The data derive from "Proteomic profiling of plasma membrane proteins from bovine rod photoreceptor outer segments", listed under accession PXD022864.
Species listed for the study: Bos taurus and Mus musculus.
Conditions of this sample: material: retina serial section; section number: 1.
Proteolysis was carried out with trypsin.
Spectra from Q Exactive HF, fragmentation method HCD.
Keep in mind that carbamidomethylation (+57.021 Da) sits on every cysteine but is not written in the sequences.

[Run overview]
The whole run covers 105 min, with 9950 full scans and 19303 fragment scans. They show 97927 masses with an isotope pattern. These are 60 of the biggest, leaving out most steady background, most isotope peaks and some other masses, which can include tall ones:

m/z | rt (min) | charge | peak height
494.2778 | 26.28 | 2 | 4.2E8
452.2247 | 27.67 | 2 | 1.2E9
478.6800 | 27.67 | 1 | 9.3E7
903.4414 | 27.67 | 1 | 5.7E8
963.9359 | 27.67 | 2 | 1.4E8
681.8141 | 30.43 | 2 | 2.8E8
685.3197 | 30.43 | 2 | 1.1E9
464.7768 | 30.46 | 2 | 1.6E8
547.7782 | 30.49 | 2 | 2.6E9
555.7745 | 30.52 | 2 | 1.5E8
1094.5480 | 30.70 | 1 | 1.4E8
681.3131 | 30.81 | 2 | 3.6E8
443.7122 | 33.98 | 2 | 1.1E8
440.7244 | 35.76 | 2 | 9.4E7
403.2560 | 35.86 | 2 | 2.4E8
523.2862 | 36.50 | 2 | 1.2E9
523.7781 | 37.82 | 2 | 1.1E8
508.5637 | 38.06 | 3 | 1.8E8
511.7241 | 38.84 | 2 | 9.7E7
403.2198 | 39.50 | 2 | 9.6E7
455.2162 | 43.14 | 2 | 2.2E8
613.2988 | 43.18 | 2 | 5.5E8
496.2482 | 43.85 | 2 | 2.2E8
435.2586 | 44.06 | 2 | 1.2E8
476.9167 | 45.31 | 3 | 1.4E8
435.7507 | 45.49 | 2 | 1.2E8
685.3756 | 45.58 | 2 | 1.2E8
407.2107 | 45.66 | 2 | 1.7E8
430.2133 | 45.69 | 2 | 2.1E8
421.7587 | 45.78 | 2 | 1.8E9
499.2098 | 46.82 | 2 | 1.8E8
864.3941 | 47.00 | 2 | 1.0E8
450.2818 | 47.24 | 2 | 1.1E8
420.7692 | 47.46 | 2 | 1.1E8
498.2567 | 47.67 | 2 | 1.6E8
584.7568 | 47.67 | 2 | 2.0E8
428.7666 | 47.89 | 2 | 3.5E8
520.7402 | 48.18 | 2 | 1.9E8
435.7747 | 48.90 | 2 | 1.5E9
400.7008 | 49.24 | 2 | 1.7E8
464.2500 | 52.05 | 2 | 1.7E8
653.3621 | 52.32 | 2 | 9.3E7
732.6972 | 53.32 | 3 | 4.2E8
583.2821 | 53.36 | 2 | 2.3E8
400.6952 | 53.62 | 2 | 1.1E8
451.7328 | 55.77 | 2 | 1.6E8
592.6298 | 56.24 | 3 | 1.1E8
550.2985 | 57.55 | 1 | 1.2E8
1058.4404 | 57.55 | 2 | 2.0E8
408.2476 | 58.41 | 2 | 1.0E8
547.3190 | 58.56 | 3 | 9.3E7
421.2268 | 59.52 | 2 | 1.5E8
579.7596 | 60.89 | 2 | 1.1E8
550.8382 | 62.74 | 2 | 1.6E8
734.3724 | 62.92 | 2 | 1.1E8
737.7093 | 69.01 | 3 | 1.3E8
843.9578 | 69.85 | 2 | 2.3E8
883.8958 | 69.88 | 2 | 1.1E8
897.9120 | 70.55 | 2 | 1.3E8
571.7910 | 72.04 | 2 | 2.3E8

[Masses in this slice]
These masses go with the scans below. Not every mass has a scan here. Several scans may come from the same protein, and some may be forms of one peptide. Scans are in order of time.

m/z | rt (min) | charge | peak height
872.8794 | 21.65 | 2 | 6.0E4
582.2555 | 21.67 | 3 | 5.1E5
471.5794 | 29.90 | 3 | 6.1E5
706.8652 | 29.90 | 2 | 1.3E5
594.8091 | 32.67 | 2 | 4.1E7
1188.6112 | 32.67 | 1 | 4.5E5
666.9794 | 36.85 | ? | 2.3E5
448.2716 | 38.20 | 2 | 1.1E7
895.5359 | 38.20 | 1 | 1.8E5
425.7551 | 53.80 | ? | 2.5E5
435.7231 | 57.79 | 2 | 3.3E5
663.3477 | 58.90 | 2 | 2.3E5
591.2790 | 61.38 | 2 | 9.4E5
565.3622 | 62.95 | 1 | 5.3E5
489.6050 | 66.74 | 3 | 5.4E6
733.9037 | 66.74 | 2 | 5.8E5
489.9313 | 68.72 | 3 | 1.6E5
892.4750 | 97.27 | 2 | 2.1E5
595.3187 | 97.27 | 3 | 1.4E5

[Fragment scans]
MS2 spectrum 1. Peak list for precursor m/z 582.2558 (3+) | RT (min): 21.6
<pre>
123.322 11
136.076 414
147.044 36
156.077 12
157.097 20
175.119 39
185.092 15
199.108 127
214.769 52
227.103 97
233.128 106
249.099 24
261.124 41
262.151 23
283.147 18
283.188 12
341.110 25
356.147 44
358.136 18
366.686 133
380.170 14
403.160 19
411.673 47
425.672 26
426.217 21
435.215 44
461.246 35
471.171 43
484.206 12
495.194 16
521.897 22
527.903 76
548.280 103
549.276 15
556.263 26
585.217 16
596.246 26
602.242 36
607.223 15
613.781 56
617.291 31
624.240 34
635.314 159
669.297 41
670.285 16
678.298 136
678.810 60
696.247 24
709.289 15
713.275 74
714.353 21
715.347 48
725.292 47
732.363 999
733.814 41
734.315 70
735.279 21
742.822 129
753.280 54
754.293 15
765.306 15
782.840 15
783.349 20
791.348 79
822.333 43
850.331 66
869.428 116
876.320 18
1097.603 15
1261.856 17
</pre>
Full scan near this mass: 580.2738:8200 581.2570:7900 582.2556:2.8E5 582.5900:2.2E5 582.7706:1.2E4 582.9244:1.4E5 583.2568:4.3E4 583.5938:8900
Rank 1: YPEEDNQHPSSAQSR [confident]
Protein: Ras-related protein Rab-28 (Rab28, A0A0J9YV85)
Identified fragments: 136.076 = immonium Y; 157.097 = internal PS-CO; 175.119 = y1; 185.092 = internal PS; 199.108 = internal PE-CO; 227.103 = internal PE; 233.128 = a2; 261.124 = b2; 262.151 = y2; 356.147 = internal PEE; 358.136 = internal DNQ; 366.686 = y7^2+; 380.170 = internal NQH; 435.215 = y8^2+; 461.246 = y4; 471.171 = internal PEED; 495.194 = internal DNQH; 527.903 = y14^3+; 548.280 = y5; 556.263 = y10^2+; 585.217 = internal PEEDN; 613.781 = y11^2+; 635.314 = y6; 669.297 = y12-H2O^2+; 678.298 = y12^2+; 713.275 = internal PEEDNQ; 714.353 = y7-H2O; 732.363 = y7; 733.814 = y13-H2O^2+; 734.315 = y13-NH3^2+; 742.822 = y13^2+; 782.840 = y14-NH3^2+; 783.349 = y14-NH3^2+ isotope; 791.348 = y14^2+; 869.428 = y8

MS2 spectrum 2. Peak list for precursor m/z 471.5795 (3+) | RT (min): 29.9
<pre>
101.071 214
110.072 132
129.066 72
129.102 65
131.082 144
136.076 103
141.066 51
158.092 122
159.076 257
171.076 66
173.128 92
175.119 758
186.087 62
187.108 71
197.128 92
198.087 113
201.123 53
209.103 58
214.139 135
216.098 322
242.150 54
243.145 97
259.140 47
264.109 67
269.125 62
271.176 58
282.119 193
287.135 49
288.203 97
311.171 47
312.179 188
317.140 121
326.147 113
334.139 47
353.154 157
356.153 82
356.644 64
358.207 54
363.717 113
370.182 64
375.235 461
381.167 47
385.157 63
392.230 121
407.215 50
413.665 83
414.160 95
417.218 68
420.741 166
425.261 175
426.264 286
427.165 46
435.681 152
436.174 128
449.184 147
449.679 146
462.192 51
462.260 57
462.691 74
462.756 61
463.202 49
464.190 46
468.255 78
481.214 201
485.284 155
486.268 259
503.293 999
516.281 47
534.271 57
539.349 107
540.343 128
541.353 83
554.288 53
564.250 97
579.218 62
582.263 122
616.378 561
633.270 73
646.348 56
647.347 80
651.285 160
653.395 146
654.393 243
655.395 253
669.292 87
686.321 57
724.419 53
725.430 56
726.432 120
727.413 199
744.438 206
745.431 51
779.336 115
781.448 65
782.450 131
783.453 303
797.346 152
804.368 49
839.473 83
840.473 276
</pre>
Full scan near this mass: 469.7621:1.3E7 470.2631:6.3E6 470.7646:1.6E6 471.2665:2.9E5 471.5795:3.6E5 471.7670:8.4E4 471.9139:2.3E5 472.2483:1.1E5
Rank 1: GSHAQTSQIQSIR [confident]
Protein: Beta-crystallin A1 (Cryba1, P02525)
Identified fragments: 101.071 = immonium Q; 110.072 = immonium H; 158.092 = y1-NH3; 173.128 = internal SI-CO; 175.119 = y1; 198.087 = internal SQ-H2O; 201.123 = internal SI; 209.103 = internal HA; 216.098 = internal SQ; 242.150 = internal QI; 243.145 = y4-H2O^2+; 264.109 = b3-H2O; 271.176 = y2-NH3; 282.119 = b3; 288.203 = y2; 326.147 = b7-H2O^2+; 353.154 = b4; 358.207 = y3-NH3; 363.717 = y6-H2O^2+; 375.235 = y3; 463.202 = b5-H2O; 464.190 = b5-NH3; 481.214 = b5; 485.284 = y4-H2O; 486.268 = y4-NH3; 503.293 = y4; 564.250 = b6-H2O; 582.263 = b6; 616.378 = y5; 651.285 = b7-H2O; 669.292 = b7; 726.432 = y6-H2O; 727.413 = y6-NH3; 744.438 = y6; 779.336 = b8-H2O; 797.346 = b8

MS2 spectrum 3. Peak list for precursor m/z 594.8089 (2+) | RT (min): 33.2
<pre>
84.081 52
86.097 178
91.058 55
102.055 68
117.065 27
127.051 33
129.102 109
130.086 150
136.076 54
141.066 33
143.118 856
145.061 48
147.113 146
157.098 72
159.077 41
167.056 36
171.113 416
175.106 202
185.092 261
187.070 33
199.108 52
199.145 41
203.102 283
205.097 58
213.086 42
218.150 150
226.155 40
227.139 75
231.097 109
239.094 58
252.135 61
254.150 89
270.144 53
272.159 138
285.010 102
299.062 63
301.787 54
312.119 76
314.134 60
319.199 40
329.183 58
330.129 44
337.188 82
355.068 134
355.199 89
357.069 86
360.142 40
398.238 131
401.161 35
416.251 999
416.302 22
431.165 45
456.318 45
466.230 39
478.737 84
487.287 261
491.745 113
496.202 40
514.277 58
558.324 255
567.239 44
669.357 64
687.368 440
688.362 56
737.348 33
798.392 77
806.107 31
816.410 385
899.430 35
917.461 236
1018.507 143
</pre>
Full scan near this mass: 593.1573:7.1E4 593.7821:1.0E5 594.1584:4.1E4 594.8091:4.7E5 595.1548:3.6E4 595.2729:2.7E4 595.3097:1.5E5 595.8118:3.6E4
Rank 1: GITTEEAAPTAK [confident]
Protein: Rhodopsin kinase GRK1 (Grk1, Q9WVL4)
Identified fragments: 84.081 = immonium K-NH3; 86.097 = immonium L/I; 102.055 = immonium E; 129.102 = y1-H2O; 130.086 = y1-NH3; 143.118 = a2; 147.113 = y1; 171.113 = b2; 175.106 = internal TT-CO; 185.092 = internal TT-H2O; 199.108 = internal PT; 203.102 = internal TT; 213.086 = internal TE-H2O; 218.150 = y2; 231.097 = internal TE; 252.135 = internal APT-H2O; 254.150 = b3-H2O; 270.144 = internal APT; 272.159 = b3; 312.119 = internal EEA-H2O; 319.199 = y3; 330.129 = internal EEA; 355.199 = b4-H2O; 360.142 = internal TEE; 398.238 = y4-H2O; 416.251 = y4; 487.287 = y5; 558.324 = y6; 669.357 = y7-H2O; 687.368 = y7; 798.392 = y8-H2O; 816.410 = y8; 917.461 = y9; 1018.507 = y10

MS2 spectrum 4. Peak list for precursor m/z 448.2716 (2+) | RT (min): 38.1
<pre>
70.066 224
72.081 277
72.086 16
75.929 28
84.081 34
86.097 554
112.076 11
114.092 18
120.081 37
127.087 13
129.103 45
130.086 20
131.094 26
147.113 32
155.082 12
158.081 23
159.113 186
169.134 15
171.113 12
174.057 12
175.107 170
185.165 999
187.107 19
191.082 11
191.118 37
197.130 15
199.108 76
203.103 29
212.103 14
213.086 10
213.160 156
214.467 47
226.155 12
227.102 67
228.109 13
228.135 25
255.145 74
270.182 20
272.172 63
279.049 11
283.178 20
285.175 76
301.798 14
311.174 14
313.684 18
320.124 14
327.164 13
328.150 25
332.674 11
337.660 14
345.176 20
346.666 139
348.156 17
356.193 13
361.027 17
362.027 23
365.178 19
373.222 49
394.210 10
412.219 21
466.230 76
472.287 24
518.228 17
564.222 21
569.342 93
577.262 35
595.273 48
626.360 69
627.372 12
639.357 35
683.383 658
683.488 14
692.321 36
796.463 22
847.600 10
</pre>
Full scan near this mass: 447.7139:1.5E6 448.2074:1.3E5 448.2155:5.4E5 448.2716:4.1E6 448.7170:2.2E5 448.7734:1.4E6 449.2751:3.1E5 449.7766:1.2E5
Rank 1: VIGGPVTPR [confident]
Protein: Retinal rod rhodopsin-sensitive cGMP 3',5'-cyclic phosphodiesterase subunit gamma (Pde6g, P09174)
Identified fragments: 70.066 = immonium P; 72.081 = immonium V; 86.097 = immonium L/I; 127.087 = internal GP-CO; 155.082 = internal GP; 169.134 = internal PV-CO; 171.113 = internal IG; 185.165 = a2; 197.130 = internal PV; 199.108 = internal TP; 212.103 = internal GGP; 213.160 = b2; 228.135 = y4-NH3^2+; 255.145 = y2-NH3; 270.182 = b3; 272.172 = y2; 285.175 = y5^2+; 311.174 = internal GGPV; 313.684 = y6^2+; 356.193 = y3-NH3; 373.222 = y3; 472.287 = y4; 569.342 = y5; 626.360 = y6; 683.383 = y7; 796.463 = y8

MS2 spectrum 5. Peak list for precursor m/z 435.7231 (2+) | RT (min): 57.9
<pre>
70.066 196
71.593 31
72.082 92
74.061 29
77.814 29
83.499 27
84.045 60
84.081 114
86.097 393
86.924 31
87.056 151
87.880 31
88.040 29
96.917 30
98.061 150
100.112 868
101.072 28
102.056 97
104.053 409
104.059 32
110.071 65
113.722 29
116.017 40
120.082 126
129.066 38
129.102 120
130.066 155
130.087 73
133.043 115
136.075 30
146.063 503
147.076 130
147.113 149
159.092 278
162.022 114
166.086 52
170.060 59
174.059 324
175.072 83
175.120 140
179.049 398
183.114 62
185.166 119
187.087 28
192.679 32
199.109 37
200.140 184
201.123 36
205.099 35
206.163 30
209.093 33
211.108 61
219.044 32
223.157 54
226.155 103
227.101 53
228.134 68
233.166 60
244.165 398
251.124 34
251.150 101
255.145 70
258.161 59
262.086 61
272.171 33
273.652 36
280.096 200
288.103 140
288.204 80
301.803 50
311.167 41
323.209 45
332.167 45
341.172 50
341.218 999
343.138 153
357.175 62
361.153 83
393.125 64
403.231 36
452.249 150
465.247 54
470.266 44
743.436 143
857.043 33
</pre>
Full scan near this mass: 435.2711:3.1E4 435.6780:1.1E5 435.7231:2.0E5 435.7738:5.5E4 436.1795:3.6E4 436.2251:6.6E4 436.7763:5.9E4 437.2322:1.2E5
Rank 1: [Acetyl]-MNLEPPK [confident]
Protein: Retinal rod rhodopsin-sensitive cGMP 3',5'-cyclic phosphodiesterase subunit gamma (Pde6g, P09174)
Identified fragments: 70.066 = immonium P; 84.045 = immonium E-H2O; 84.081 = immonium K-NH3; 86.097 = immonium L/I; 87.056 = immonium N; 102.056 = immonium E; 104.053 = immonium M; 129.102 = y1-H2O; 130.087 = y1-NH3; 146.063 = a1; 147.113 = y1; 174.059 = b1; 226.155 = y2-H2O; 244.165 = y2; 288.103 = b2; 323.209 = y3-H2O; 341.218 = y3; 357.175 = internal NLE; 452.249 = y4-H2O; 470.266 = y4

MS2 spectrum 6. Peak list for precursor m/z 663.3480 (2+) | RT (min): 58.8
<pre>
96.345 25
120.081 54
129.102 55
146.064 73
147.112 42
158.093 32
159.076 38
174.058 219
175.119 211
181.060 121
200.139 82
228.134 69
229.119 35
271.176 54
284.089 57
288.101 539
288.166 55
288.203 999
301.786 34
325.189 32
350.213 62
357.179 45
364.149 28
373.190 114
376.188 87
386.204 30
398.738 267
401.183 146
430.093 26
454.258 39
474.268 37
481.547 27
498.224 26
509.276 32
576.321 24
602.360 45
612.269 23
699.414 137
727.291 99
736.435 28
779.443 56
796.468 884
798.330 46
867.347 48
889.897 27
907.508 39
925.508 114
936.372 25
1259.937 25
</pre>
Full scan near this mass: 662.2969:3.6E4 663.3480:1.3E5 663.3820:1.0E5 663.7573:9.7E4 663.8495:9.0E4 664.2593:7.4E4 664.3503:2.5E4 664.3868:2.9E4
Against scan 5, this peptide measures about 455.25 Da heavier. Recurring here: that scan's b1 and b2. Shifted by that mass: scan 5's y1 to 602.360 (y5 here), y2 to 699.414 (y6 here), y3 to 796.468 (y7 here), y4 to 925.508 (y8 here).
Rank 1: [Acetyl]-MNLEPPKGEIR [confident]
Protein: Retinal rod rhodopsin-sensitive cGMP 3',5'-cyclic phosphodiesterase subunit gamma (Pde6g, P09174)
Identified fragments: 146.064 = a1; 158.093 = y1-NH3; 174.058 = b1; 175.119 = y1; 200.139 = internal NL-CO; 228.134 = internal NL; 271.176 = y2-NH3; 288.101 = b2; 288.203 = y2; 350.213 = y6^2+; 357.179 = internal NLE; 373.190 = a3; 398.738 = y7^2+; 401.183 = b3; 454.258 = y8-H2O^2+; 474.268 = y4; 602.360 = y5; 699.414 = y6; 779.443 = y7-NH3; 796.468 = y7; 907.508 = y8-H2O; 925.508 = y8

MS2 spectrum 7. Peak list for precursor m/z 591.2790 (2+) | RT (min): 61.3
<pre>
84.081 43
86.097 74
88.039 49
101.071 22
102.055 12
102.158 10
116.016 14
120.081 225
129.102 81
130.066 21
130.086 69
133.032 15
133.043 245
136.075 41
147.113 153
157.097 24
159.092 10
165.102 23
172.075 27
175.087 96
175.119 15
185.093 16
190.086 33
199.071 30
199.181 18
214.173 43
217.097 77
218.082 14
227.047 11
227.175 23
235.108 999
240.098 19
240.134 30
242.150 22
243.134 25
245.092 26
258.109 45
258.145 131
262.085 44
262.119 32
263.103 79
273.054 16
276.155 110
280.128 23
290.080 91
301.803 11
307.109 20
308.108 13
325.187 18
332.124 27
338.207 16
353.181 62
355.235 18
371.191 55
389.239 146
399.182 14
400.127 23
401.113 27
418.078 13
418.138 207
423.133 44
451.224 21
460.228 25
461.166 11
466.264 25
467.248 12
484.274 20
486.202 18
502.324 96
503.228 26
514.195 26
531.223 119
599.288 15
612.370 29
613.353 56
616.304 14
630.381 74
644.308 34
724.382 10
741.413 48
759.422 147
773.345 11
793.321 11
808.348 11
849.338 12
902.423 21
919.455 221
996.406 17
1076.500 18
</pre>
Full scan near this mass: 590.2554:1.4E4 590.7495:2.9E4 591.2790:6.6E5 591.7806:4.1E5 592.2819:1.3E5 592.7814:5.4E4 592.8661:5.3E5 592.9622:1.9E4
Rank 1: DFCEQLLEK [confident]
Protein: Rhodopsin kinase GRK1 (Grk1, Q9WVL4)
Identified fragments: 84.081 = immonium K-NH3; 86.097 = immonium L/I; 88.039 = a1; 101.071 = immonium Q; 102.055 = immonium E; 120.081 = immonium F; 129.102 = y1-H2O; 130.086 = y1-NH3; 133.043 = immonium C(cam); 147.113 = y1; 199.181 = internal LL-CO; 227.175 = internal LL; 235.108 = a2; 240.098 = internal EQ-H2O; 242.150 = internal QL; 243.134 = internal LE; 245.092 = b2-H2O; 258.109 = internal EQ; 258.145 = y2-H2O; 262.085 = internal CE-CO; 263.103 = b2; 276.155 = y2; 290.080 = internal CE; 308.108 = internal FC; 353.181 = internal EQL-H2O; 355.235 = internal QLL; 371.191 = internal EQL; 389.239 = y3; 400.127 = internal CEQ-H2O; 418.138 = internal CEQ; 423.133 = b3; 451.224 = y7-H2O^2+; 460.228 = y7^2+; 484.274 = internal EQLL; 502.324 = y4; 531.223 = internal CEQL; 612.370 = y5-H2O; 613.353 = y5-NH3; 630.381 = y5; 741.413 = y6-H2O; 759.422 = y6; 793.321 = b6; 902.423 = y7-NH3; 919.455 = y7

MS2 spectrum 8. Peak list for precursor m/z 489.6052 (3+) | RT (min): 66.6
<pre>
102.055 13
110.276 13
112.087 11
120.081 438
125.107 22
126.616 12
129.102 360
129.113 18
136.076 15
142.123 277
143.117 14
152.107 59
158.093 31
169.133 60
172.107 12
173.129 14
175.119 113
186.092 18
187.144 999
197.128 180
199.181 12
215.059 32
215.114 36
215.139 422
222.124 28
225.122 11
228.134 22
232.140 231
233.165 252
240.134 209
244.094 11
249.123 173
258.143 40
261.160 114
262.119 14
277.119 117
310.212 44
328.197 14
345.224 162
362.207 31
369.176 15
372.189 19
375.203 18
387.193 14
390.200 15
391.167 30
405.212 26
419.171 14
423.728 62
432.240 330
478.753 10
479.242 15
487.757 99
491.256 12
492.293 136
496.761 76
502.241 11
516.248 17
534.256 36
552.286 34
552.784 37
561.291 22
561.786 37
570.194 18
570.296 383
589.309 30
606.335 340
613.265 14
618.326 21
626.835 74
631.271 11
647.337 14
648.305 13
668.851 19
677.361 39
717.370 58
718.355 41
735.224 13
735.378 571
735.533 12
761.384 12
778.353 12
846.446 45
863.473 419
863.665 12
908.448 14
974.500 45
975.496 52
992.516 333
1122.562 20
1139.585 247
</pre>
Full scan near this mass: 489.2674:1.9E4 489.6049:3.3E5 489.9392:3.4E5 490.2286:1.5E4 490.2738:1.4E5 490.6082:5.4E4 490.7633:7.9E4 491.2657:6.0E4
Rank 1: ITIFEKENFIGR [confident]
Protein: Beta-crystallin A1 (Cryba1, P02525)
Identified fragments: 102.055 = immonium E; 112.087 = immonium R-NH3; 120.081 = immonium F; 129.113 = immonium R; 158.093 = y1-NH3; 175.119 = y1; 187.144 = a2; 197.128 = b2-H2O; 215.114 = y2-NH3; 215.139 = b2; 232.140 = y2; 233.165 = internal IF-CO; 240.134 = internal EK-H2O; 244.094 = internal EN; 249.123 = internal FE-CO; 258.143 = internal EK; 261.160 = internal IF; 262.119 = internal NF; 277.119 = internal FE; 310.212 = b3-H2O; 328.197 = y3-NH3; 345.224 = y3; 362.207 = internal TIF; 372.189 = internal KEN; 375.203 = internal NFI; 390.200 = internal IFE; 405.212 = internal FEK; 423.728 = y7-NH3^2+; 432.240 = y7^2+; 487.757 = y8-H2O^2+; 492.293 = y4; 496.761 = y8^2+; 534.256 = internal FEKE; 552.784 = b9-H2O^2+; 561.291 = y9-H2O^2+; 570.296 = y9^2+; 589.309 = y5-NH3; 606.335 = y5; 626.835 = y10^2+; 668.851 = y11-NH3^2+; 677.361 = y11^2+; 717.370 = y6-H2O; 718.355 = y6-NH3; 735.378 = y6; 846.446 = y7-NH3; 863.473 = y7; 974.500 = y8-H2O; 975.496 = y8-H2O isotope; 992.516 = y8; 1139.585 = y9

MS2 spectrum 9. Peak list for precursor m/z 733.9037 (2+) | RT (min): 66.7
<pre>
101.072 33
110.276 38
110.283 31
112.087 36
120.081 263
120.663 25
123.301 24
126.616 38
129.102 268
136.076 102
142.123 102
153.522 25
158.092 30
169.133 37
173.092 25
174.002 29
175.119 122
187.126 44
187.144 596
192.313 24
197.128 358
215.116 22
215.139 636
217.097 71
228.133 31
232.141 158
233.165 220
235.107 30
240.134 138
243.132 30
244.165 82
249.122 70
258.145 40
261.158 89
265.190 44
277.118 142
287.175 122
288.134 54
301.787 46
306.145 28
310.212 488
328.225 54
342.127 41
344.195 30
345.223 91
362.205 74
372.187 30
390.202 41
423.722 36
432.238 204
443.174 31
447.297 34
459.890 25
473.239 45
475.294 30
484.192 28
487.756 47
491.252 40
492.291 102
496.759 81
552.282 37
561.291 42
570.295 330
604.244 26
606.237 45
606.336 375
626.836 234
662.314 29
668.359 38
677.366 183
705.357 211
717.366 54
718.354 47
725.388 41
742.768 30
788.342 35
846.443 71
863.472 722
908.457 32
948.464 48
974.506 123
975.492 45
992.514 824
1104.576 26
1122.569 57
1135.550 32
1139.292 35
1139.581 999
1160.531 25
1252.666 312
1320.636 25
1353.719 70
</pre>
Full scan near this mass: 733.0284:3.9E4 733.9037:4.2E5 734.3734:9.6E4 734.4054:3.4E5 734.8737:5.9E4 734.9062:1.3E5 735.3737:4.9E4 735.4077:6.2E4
The same neutral mass as scan 8, at another charge and at about the same time. Shared peaks include scan 8's y7, y7^2+, y8, y8^2+, y9, y9^2+, y10^2+ and y11^2+.
Rank 1: ITIFEKENFIGR [confident]
Protein: Beta-crystallin A1 (Cryba1, P02525)
Identified fragments: 112.087 = immonium R-NH3; 120.081 = immonium F; 158.092 = y1-NH3; 175.119 = y1; 187.144 = a2; 197.128 = b2-H2O; 215.116 = y2-NH3; 215.139 = b2; 232.141 = y2; 233.165 = internal IF-CO; 240.134 = internal EK-H2O; 249.122 = internal FE-CO; 258.145 = internal EK; 261.158 = internal IF; 277.118 = internal FE; 310.212 = b3-H2O; 328.225 = b3; 344.195 = internal TIF-H2O; 345.223 = y3; 362.205 = internal TIF; 372.187 = internal KEN; 390.202 = internal IFE; 423.722 = y7-NH3^2+; 432.238 = y7^2+; 447.297 = a4; 475.294 = b4; 487.756 = y8-H2O^2+; 491.252 = internal TIFE; 492.291 = y4; 496.759 = y8^2+; 561.291 = y9-H2O^2+; 570.295 = y9^2+; 606.336 = y5; 626.836 = y10^2+; 668.359 = y11-H2O^2+; 677.366 = y11^2+; 717.366 = y6-H2O; 718.354 = y6-NH3; 725.388 = p-NH3^2+; 846.443 = y7-NH3; 863.472 = y7; 974.506 = y8-H2O; 975.492 = y8-NH3; 992.514 = y8; 1104.576 = b9-H2O; 1122.569 = b9; 1139.581 = y9; 1252.666 = y10; 1353.719 = y11

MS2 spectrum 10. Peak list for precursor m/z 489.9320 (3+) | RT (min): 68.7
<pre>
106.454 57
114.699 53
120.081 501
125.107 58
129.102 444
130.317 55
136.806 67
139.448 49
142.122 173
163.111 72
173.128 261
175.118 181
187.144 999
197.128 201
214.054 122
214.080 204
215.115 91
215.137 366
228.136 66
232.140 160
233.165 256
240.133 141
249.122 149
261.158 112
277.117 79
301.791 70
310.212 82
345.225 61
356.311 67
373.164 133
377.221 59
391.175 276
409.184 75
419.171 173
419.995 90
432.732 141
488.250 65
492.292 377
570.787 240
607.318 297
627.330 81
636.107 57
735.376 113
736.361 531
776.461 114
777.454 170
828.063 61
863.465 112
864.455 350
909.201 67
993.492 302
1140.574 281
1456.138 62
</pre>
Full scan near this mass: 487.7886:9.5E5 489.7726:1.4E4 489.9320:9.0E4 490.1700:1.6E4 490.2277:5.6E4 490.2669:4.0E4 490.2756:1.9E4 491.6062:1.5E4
Compared with scan 8, this peptide measures about 0.98 Da heavier. Shared peaks include that scan's b2, y1, y2, y3 and y4. Moved by the same mass, divided by the ion's charge: scan 8's y5 to 607.318, y6 to 736.361, y7 to 864.455, y7^2+ to 432.732, y8 to 993.492.
Rank 1: ITIFEKEN[Deamidated]FIGR [confident]
Protein: Beta-crystallin A1 (Cryba1, P02525)
Identified fragments: 120.081 = immonium F; 175.118 = y1; 187.144 = a2; 197.128 = b2-H2O; 215.115 = y2-NH3; 215.137 = b2; 232.140 = y2; 233.165 = internal IF-CO; 249.122 = internal FE-CO; 261.158 = internal IF; 277.117 = internal FE; 310.212 = b3-H2O; 345.225 = y3; 432.732 = y7^2+; 488.250 = y8-H2O^2+; 492.292 = y4; 570.787 = y9^2+; 607.318 = y5; 627.330 = y10^2+; 736.361 = y6; 864.455 = y7; 993.492 = y8; 1140.574 = y9

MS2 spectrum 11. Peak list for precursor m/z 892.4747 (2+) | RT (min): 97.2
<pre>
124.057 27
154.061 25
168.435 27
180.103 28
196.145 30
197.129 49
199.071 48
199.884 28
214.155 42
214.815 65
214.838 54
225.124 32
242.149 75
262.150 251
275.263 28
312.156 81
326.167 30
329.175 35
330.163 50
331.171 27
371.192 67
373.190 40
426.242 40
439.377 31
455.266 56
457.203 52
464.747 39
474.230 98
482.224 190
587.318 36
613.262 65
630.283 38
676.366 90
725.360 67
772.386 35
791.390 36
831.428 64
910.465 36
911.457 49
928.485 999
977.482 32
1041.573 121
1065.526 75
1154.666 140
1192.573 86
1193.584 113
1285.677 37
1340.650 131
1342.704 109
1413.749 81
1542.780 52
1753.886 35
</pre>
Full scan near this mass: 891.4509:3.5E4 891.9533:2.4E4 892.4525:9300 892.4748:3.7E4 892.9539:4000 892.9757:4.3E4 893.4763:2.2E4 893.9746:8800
Rank 1: QLEAGMLIPPFIPDSR [confident]
Protein: Rhodopsin kinase GRK1 (Grk1, Q9WVL4)
Identified fragments: 214.155 = a2; 225.124 = b2-NH3; 242.149 = b2; 262.150 = y2; 326.167 = internal IPD; 371.192 = b3; 373.190 = internal AGML; 455.266 = internal MLIP; 457.203 = y4-NH3; 464.747 = y8^2+; 474.230 = y4; 482.224 = b5-NH3; 587.318 = y5; 613.262 = b6-NH3; 630.283 = b6; 725.360 = b7-H2O; 831.428 = y7; 910.465 = y8-H2O; 911.457 = y8-NH3; 928.485 = y8; 1041.573 = y9; 1154.666 = y10; 1285.677 = y11; 1342.704 = y12; 1413.749 = y13; 1542.780 = y14

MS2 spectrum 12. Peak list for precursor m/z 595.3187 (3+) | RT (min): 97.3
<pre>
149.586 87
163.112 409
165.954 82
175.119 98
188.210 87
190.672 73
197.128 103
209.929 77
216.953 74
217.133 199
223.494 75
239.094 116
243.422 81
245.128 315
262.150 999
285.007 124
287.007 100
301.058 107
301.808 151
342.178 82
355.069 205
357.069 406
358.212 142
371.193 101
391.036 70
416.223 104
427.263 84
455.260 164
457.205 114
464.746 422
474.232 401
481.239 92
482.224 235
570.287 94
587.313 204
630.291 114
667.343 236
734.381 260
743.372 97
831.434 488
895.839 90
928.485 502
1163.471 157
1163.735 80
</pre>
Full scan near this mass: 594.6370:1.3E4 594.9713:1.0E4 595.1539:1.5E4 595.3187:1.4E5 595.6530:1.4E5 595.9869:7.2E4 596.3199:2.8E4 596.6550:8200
Same neutral mass as scan 11, at another charge and at about the same time. The peaks in common include that scan's b3, b6, y2, y4, y5, y7, y8 and y8^2+.
Rank 1: QLEAGMLIPPFIPDSR [confident]
Protein: Rhodopsin kinase GRK1 (Grk1, Q9WVL4)
Identified fragments: 175.119 = y1; 217.133 = internal PF-CO; 245.128 = internal PF; 262.150 = y2; 342.178 = internal PPF; 358.212 = internal PFI; 371.193 = b3; 416.223 = y7^2+; 457.205 = y4-NH3; 464.746 = y8^2+; 474.232 = y4; 481.239 = b5-H2O; 482.224 = b5-NH3; 570.287 = y5-NH3; 587.313 = y5; 630.291 = b6; 667.343 = internal PPFIPD; 734.381 = y6; 743.372 = b7; 831.434 = y7; 928.485 = y8

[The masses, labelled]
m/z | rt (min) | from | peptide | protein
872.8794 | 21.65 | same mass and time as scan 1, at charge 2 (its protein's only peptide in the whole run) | YPEEDNQHPSSAQSR | Rab28 (rests on one peptide)
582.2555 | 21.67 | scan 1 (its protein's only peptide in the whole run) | YPEEDNQHPSSAQSR | Rab28 (rests on one peptide)
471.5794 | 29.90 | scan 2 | GSHAQTSQIQSIR | Cryba1
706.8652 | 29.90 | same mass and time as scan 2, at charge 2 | GSHAQTSQIQSIR | Cryba1
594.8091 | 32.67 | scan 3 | GITTEEAAPTAK | Grk1
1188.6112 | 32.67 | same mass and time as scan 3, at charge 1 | GITTEEAAPTAK | Grk1
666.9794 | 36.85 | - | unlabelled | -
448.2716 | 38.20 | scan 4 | VIGGPVTPR | Pde6g
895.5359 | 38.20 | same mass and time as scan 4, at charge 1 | VIGGPVTPR | Pde6g
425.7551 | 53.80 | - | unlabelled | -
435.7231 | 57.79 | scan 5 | [Acetyl]-MNLEPPK | Pde6g
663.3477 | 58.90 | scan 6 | [Acetyl]-MNLEPPKGEIR | Pde6g
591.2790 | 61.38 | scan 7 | DFCEQLLEK | Grk1
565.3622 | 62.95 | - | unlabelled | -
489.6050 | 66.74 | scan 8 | ITIFEKENFIGR | Cryba1
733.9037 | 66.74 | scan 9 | ITIFEKENFIGR | Cryba1
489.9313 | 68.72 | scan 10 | ITIFEKEN[Deamidated]FIGR | Cryba1
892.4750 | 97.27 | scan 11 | QLEAGMLIPPFIPDSR | Grk1
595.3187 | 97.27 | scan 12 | QLEAGMLIPPFIPDSR | Grk1

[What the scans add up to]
- Scans 2, 8, 9 and 10: 2 peptides of Beta-crystallin A1 (Cryba1, P02525). These scans cover residues 109-120 and 182-194 of its 198 residues.
- Scans 3, 7, 11 and 12: 3 peptides of Rhodopsin kinase GRK1 (Grk1, Q9WVL4). These scans cover residues 425-433, 462-477 and 546-557 of its 564 residues.
- Scans 4, 5 and 6: 3 peptides of Retinal rod rhodopsin-sensitive cGMP 3',5'-cyclic phosphodiesterase subunit gamma (Pde6g, P09174). These scans cover residues 1-11 and 16-24 of its 87 residues.